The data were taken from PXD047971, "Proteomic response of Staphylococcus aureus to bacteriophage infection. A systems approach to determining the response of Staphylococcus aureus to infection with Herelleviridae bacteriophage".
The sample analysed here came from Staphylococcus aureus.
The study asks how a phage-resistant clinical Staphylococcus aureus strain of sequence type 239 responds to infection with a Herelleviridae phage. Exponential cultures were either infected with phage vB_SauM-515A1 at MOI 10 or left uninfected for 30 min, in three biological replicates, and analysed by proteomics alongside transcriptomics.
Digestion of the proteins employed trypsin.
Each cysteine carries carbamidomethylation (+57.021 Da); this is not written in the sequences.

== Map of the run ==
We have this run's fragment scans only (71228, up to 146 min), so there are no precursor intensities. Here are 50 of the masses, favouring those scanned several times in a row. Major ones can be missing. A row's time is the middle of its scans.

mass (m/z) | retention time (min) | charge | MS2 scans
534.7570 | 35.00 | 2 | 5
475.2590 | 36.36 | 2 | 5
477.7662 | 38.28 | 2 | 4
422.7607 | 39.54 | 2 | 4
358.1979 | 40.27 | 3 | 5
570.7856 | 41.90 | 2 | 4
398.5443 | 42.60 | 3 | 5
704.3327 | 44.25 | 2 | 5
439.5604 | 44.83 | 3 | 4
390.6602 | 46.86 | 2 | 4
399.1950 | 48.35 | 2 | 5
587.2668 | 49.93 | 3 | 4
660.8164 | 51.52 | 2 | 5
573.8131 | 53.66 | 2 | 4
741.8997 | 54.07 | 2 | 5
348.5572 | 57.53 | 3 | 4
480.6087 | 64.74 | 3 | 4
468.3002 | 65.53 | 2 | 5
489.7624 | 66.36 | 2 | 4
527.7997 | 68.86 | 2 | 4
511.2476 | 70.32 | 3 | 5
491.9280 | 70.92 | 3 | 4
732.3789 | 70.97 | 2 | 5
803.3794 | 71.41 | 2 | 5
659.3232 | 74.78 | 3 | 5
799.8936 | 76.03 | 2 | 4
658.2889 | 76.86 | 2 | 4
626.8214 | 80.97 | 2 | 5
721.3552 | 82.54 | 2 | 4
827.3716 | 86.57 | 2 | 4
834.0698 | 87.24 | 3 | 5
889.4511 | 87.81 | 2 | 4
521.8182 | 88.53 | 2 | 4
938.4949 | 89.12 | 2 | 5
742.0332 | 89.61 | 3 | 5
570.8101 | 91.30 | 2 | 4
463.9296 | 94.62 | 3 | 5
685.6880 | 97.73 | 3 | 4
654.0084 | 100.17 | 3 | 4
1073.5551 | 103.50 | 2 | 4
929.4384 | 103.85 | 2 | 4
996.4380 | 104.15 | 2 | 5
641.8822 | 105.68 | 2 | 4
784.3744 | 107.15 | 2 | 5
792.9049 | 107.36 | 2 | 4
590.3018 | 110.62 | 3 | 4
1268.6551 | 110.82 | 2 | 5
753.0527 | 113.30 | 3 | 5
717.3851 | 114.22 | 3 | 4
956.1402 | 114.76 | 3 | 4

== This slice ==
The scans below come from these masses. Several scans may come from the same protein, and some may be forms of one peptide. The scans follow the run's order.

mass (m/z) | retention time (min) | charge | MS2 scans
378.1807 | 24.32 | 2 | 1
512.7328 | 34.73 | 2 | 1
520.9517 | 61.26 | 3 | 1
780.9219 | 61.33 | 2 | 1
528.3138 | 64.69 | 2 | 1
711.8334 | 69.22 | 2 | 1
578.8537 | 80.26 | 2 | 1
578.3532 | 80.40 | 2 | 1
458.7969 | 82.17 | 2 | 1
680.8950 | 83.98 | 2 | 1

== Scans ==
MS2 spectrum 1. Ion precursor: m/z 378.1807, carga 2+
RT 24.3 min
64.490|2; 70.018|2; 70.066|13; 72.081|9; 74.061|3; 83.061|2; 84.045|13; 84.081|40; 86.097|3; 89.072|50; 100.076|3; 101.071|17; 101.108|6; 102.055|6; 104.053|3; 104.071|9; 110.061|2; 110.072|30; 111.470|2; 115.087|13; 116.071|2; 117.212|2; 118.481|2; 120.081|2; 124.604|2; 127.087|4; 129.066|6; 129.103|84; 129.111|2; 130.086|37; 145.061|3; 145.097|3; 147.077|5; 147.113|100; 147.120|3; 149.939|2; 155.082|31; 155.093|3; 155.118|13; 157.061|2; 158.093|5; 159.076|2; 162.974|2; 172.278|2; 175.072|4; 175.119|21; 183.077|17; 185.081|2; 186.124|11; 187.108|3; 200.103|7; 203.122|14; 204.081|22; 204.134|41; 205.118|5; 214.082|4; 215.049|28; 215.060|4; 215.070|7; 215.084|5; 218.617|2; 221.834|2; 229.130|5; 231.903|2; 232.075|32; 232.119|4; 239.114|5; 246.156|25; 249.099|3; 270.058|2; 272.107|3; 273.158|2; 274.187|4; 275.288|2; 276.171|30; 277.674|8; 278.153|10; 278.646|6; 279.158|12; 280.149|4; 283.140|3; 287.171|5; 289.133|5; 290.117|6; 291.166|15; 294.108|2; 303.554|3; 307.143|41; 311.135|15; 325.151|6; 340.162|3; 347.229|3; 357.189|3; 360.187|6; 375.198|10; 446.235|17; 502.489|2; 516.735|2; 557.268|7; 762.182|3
Peptide call: no confident match

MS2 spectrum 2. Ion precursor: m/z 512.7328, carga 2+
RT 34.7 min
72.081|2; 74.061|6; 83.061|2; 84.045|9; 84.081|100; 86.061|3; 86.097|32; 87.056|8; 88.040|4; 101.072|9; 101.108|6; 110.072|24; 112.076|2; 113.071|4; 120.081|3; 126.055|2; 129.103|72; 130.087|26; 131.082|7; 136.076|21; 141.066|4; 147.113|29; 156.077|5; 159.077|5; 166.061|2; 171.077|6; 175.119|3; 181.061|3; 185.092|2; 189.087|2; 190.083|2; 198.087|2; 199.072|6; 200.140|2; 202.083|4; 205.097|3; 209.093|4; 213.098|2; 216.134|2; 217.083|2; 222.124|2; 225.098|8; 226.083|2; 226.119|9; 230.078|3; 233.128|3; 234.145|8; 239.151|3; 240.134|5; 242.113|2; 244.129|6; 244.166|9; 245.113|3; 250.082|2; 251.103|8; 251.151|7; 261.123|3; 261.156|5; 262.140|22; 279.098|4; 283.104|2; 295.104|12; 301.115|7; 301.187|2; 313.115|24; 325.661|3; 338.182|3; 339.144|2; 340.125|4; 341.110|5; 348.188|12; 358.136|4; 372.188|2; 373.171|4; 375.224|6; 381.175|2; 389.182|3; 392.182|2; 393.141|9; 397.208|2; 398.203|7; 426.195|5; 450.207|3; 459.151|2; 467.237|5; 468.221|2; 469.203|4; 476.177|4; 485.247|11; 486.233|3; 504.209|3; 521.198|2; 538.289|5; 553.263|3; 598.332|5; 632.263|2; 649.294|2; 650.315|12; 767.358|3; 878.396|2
Peptide call: GTTDPYQDK, probability 0.75
From: RNA methyltransferase (spoU, A0A0D6HSH1), if the peptide is right
Peak annotations:
147.113,y1
262.140,y2
553.263,y4
650.315,y5
325.661,y5++
159.077,b2
129.103,y1-H2O
130.087,y1-NH3
244.129,y2-H2O
245.113,y2-NH3
372.188,y3-H2O
373.171,y3-NH3
141.066,b2-H2O
242.113,b3-H2O
131.082,a2
389.182,int(PYQ)
504.209,int(DPYQ)
74.061,imm. T
84.045,imm. Q-NH3
84.081,imm. K-NH3
88.040,imm. D
101.072,imm. Q
101.108,imm. K
136.076,imm. Y

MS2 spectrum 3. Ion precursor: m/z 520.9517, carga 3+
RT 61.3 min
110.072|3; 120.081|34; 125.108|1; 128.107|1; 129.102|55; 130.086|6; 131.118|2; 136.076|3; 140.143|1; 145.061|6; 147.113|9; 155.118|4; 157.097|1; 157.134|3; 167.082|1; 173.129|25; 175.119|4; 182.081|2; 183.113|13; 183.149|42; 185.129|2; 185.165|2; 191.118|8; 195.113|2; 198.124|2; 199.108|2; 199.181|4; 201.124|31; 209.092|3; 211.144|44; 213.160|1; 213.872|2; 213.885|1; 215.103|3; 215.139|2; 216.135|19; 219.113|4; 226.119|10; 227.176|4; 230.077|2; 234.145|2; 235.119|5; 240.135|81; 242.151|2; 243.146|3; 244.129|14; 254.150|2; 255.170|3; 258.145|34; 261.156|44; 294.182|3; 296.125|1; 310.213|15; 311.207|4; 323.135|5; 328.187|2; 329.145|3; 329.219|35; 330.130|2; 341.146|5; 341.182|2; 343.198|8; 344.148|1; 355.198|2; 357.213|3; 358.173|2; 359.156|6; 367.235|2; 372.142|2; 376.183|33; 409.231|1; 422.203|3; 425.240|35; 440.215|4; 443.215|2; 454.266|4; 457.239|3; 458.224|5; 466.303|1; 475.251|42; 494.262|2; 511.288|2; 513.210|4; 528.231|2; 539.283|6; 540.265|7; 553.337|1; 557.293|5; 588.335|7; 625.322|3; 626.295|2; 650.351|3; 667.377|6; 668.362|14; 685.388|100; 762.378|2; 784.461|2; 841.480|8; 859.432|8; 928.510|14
Peptide call: FAIIEKPHYDISK, probability 0.99
From: RNA methyltransferase (spoU, A0A0D6HSH1)
Peak annotations:
147.113,y1
234.145,y2
625.322,y5
762.378,y6
859.432,y7
494.262,y8++
219.113,b2
129.102,y1-H2O
130.086,y1-NH3
216.135,y2-H2O
329.219,y3-H2O
685.388,b6-NH3
343.198,b6-NH3++
191.118,a2
355.198,int(EKP)
513.210,int(PHYD)
626.295,int(PHYDI)
110.072,imm. H
120.081,imm. F
136.076,imm. Y

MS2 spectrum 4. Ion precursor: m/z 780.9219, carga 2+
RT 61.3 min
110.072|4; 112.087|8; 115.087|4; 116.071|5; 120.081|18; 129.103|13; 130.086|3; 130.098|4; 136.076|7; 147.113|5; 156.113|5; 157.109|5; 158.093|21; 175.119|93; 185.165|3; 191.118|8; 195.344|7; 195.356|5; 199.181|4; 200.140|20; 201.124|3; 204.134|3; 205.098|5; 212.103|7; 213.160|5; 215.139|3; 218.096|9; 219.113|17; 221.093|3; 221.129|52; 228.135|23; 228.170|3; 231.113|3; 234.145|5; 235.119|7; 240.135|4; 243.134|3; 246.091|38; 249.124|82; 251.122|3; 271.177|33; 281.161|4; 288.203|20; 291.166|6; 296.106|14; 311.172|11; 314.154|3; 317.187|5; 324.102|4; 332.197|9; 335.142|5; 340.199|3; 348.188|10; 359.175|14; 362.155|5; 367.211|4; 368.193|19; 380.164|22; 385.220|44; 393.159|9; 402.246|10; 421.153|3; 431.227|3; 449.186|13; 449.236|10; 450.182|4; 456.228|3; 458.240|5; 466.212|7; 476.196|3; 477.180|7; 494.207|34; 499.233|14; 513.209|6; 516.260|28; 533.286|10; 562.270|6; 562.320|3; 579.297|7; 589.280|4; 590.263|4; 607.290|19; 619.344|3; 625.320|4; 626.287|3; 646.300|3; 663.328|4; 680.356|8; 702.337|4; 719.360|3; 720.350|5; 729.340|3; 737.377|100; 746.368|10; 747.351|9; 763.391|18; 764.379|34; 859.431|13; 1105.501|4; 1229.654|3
Peptide call: FAIIEKPHYDISK, probability 0.30; alternatively RIAENTILSNTNSK, probability 0.15
The evidence is split between these peptides.
From: RNA methyltransferase (spoU, A0A0D6HSH1), if the peptide is right
Peak annotations (top candidate):
147.113,y1
234.145,y2
625.320,y5
859.431,y7
1229.654,y10
219.113,b2
332.197,b3
129.103,y1-H2O
130.086,y1-NH3
191.118,a2
110.072,imm. H
120.081,imm. F
136.076,imm. Y

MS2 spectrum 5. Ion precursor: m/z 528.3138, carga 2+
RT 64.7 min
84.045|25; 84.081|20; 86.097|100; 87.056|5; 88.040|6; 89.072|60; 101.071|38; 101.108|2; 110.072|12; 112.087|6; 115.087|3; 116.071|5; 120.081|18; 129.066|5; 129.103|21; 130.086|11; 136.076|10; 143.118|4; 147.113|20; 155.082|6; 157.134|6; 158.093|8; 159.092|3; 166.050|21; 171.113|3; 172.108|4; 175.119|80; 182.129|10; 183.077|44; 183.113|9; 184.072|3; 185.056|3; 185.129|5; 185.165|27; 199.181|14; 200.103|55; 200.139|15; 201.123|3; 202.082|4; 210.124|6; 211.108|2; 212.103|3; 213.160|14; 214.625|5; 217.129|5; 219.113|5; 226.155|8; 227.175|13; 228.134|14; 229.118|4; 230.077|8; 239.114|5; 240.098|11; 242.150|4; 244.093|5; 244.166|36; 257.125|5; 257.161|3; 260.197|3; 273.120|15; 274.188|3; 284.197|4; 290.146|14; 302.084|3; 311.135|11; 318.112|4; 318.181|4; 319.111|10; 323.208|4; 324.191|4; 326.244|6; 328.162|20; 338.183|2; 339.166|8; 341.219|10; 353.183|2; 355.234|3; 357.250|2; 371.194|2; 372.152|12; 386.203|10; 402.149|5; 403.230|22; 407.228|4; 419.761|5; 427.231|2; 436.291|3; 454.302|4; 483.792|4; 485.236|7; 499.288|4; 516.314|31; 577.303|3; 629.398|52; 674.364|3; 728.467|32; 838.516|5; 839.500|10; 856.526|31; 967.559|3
Peptide call: AQQVLLIDR, probability 0.99
From: RNA methyltransferase (spoU, A0A0D6HSH1)
Peak annotations:
175.119,y1
290.146,y2
403.230,y3
516.314,y4
629.398,y5
728.467,y6
856.526,y7
200.103,b2
328.162,b3
427.231,b4
158.093,y1-NH3
273.120,y2-NH3
386.203,y3-NH3
499.288,y4-NH3
838.516,y7-H2O
839.500,y7-NH3
419.761,y7-H2O++
967.559,y8-NH3
483.792,y8-H2O++
183.077,b2-NH3
311.135,b3-NH3
172.108,a2
185.165,int(VL-CO)
199.181,int(LL-CO)
200.139,int(QV-CO)
201.123,int(ID-CO)
213.160,int(VL)
227.175,int(LL)
228.134,int(QV)
229.118,int(ID)
257.125,int(QQ)
326.244,int(VLL)
341.219,int(QVL)
454.302,int(QVLL)
84.045,imm. Q-NH3
86.097,imm. L/I
88.040,imm. D
101.071,imm. Q
112.087,imm. R-NH3

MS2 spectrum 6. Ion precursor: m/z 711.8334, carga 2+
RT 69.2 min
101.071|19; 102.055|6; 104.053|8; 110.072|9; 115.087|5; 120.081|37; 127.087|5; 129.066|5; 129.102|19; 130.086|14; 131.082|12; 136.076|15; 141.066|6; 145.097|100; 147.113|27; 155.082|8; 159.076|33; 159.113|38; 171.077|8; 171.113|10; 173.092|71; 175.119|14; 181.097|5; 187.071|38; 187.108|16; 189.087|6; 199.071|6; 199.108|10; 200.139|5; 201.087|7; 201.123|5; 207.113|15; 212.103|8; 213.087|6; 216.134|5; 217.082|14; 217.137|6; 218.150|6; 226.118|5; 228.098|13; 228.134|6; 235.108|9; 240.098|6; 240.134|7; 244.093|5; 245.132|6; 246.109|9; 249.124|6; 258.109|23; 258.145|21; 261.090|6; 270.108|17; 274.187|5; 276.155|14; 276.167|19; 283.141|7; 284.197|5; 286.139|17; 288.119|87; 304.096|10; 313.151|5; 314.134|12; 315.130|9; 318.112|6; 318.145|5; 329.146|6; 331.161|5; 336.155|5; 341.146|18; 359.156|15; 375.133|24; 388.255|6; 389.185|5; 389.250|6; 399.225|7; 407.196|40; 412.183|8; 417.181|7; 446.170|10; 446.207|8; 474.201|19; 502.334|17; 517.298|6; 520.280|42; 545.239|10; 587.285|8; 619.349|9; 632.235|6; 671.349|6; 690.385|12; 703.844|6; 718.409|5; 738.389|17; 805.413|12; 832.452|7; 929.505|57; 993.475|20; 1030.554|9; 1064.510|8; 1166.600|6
Peptide call: TADAAGMDAVIMEK, probability 0.99
From: RNA methyltransferase (spoU, A0A0D6HSH1)
Peak annotations:
147.113,y1
276.155,y2
407.196,y3
520.280,y4
619.349,y5
690.385,y6
805.413,y7
993.475,y9
1064.510,y10
173.092,b2
288.119,b3
359.156,b4
129.102,y1-H2O
130.086,y1-NH3
258.145,y2-H2O
389.185,y3-H2O
155.082,b2-H2O
270.108,b3-H2O
341.146,b4-H2O
412.183,b5-H2O
145.097,a2
331.161,a4
258.109,int(ADA)
284.197,int(AVI)
286.139,int(DAV)
304.096,int(GMD)
315.130,int(DAAG)
318.112,int(MDA)
329.146,int(ADAA)
375.133,int(AGMD)
399.225,int(DAVI)
417.181,int(MDAV)
102.055,imm. E
104.053,imm. M

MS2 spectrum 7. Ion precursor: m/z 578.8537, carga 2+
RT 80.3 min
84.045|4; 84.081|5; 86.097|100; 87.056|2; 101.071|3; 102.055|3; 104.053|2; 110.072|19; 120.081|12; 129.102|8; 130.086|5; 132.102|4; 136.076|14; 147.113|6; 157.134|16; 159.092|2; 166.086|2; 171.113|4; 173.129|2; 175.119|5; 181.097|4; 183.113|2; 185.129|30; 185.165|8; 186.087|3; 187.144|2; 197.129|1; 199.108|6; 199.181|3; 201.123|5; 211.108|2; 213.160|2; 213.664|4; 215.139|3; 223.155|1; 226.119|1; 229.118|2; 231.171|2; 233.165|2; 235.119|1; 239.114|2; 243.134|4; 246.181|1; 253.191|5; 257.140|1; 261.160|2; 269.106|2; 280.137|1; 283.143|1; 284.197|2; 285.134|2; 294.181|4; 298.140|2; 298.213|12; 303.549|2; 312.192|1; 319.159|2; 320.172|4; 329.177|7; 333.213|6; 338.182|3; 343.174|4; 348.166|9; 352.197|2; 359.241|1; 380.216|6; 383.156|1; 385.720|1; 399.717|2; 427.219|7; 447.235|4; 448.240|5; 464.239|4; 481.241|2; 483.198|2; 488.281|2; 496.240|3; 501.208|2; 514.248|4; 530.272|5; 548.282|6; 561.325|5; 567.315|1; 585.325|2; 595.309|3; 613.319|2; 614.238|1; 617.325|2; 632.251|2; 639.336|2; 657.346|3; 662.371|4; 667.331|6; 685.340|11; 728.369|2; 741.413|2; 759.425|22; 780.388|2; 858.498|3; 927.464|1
Peptide call: LAIVPTIDSVK isolated at M+1, probability 0.99
From: Putative permease of an ABC transporter (ybbM, A0A0U1MTC9)
Peak annotations:
147.113,y1
246.181,y2
333.213,y3
448.240,y4
561.325,y5
662.371,y6
759.425,y7
380.216,y7++
858.498,y8
185.129,b2
298.213,b3
129.102,y1-H2O
130.086,y1-NH3
741.413,y7-H2O
157.134,a2
171.113,int(PT-CO)
181.097,int(PT-H2O)
185.165,int(IV-CO)
187.144,int(TI-CO)
197.129,int(VP)
199.108,int(PT)
201.123,int(ID-CO)
213.160,int(IV)
215.139,int(TI)
229.118,int(ID)
284.197,int(AIV)
294.181,int(PTI-H2O)
312.192,int(PTI)
427.219,int(PTID)
514.248,int(PTIDS)
613.319,int(PTIDSV)
84.081,imm. K-NH3
86.097,imm. L/I

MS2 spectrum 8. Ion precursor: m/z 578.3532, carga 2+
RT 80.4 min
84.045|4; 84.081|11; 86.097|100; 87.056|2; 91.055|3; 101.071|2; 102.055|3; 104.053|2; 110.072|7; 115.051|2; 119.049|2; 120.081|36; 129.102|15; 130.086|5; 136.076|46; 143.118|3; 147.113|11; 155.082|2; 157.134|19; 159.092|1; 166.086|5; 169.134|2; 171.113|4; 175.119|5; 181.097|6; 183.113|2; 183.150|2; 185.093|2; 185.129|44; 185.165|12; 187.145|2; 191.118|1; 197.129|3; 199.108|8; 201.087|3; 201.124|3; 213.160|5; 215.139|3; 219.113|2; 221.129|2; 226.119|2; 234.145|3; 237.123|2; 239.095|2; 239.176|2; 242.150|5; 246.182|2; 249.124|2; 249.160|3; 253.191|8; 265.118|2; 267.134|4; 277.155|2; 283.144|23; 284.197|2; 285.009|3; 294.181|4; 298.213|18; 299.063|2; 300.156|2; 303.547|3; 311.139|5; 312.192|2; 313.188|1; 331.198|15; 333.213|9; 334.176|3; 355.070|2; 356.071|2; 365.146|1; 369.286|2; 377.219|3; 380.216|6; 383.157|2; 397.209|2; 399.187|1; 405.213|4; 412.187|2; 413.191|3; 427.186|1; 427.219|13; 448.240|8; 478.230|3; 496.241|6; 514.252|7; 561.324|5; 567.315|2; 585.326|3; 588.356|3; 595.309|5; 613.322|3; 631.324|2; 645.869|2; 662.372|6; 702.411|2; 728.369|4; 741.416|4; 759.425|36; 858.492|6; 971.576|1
Peptide call: LAIVPTIDSVK, probability 0.99
From: Putative permease of an ABC transporter (ybbM, A0A0U1MTC9)
Peak annotations:
147.113,y1
246.182,y2
333.213,y3
448.240,y4
561.324,y5
662.372,y6
759.425,y7
380.216,y7++
858.492,y8
971.576,y9
185.129,b2
298.213,b3
129.102,y1-H2O
130.086,y1-NH3
741.416,y7-H2O
157.134,a2
169.134,int(VP-CO)
171.113,int(PT-CO)
181.097,int(PT-H2O)
185.165,int(IV-CO)
187.145,int(TI-CO)
197.129,int(VP)
199.108,int(PT)
213.160,int(IV)
215.139,int(TI)
284.197,int(AIV)
294.181,int(PTI-H2O)
312.192,int(PTI)
427.219,int(PTID)
514.252,int(PTIDS)
613.322,int(PTIDSV)
84.081,imm. K-NH3
86.097,imm. L/I

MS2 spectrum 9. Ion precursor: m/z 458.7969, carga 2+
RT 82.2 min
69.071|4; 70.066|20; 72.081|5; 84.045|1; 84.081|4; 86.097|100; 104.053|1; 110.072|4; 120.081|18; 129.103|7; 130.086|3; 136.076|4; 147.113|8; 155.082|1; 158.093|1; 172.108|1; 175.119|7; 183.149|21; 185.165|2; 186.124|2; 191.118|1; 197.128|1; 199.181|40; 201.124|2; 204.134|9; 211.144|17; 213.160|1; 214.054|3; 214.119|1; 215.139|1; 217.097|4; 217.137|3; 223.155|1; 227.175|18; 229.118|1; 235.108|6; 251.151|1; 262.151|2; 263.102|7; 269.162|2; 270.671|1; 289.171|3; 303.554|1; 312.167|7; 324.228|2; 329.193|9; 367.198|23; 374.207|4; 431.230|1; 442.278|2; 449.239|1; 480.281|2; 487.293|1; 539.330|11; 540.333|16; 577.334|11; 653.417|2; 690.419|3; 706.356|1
Peptide call: LIIPIYGK, probability 0.99
From: RNA methyltransferase (spoU, A0A0D6HSH1)
Peak annotations:
147.113,y1
204.134,y2
367.198,y3
480.281,y4
577.334,y5
289.171,y5++
690.419,y6
227.175,b2
129.103,y1-H2O
130.086,y1-NH3
186.124,y2-H2O
199.181,a2
183.149,int(IP-CO)
211.144,int(IP)
324.228,int(IIP)
374.207,int(PIY)
431.230,int(PIYG)
487.293,int(IPIY)
70.066,imm. P
84.081,imm. K-NH3
86.097,imm. L/I
136.076,imm. Y

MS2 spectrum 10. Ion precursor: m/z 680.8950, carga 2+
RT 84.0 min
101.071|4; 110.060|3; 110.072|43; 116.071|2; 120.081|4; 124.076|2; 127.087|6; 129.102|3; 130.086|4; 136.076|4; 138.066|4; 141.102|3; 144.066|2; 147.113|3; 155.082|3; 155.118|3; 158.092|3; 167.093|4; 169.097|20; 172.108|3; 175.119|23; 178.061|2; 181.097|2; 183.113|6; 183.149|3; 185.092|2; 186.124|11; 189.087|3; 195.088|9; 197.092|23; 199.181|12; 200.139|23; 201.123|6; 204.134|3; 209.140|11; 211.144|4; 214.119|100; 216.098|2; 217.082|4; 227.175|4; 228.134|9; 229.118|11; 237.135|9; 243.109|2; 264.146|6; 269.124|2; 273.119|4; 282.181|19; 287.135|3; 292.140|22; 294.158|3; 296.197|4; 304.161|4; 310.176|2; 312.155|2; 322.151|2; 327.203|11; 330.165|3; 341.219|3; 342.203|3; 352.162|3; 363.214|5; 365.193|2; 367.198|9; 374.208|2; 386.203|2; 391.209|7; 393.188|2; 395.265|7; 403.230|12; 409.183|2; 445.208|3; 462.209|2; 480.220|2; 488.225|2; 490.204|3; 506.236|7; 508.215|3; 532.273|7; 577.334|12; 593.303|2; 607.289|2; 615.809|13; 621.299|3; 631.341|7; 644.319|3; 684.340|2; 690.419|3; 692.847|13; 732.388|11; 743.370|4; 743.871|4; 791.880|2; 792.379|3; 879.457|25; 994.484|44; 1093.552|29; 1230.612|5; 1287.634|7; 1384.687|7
Against scan 9, the neutral mass is about 444.20 Da heavier. Shared peaks include that scan's y1, y2, y3, y5 and y6.
Peptide call: TTQNLIIPIYGK, probability 0.65
From: RNA methyltransferase (spoU, A0A0D6HSH1), if the peptide is right
Peak annotations:
147.113,y1
204.134,y2
367.198,y3
577.334,y5
690.419,y6
445.208,b4
129.102,y1-H2O
130.086,y1-NH3
186.124,y2-H2O
185.092,b2-H2O
101.071,imm. Q
136.076,imm. Y

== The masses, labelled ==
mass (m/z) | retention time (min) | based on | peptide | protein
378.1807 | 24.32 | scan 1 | unassigned | -
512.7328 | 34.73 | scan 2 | GTTDPYQDK (uncertain) | spoU, if the peptide is right
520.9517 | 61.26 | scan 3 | FAIIEKPHYDISK | spoU
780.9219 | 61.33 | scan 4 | FAIIEKPHYDISK (only a guess) | spoU, if the peptide is right
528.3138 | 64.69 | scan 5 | AQQVLLIDR | spoU
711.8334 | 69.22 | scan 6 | TADAAGMDAVIMEK | spoU
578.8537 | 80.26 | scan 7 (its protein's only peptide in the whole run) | LAIVPTIDSVK isolated at M+1 | ybbM (rests on one peptide)
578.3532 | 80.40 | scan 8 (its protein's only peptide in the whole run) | LAIVPTIDSVK | ybbM (rests on one peptide)
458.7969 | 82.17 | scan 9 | LIIPIYGK | spoU
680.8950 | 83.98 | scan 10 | TTQNLIIPIYGK (uncertain) | spoU, if the peptide is right

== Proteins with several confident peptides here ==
- Scans 3, 5, 6 and 9: 4 peptides of RNA methyltransferase (spoU, A0A0D6HSH1). These scans cover residues 91-112, 125-138 and 220-227 of its 246 residues. Scans 2, 4 and 10 may belong here too.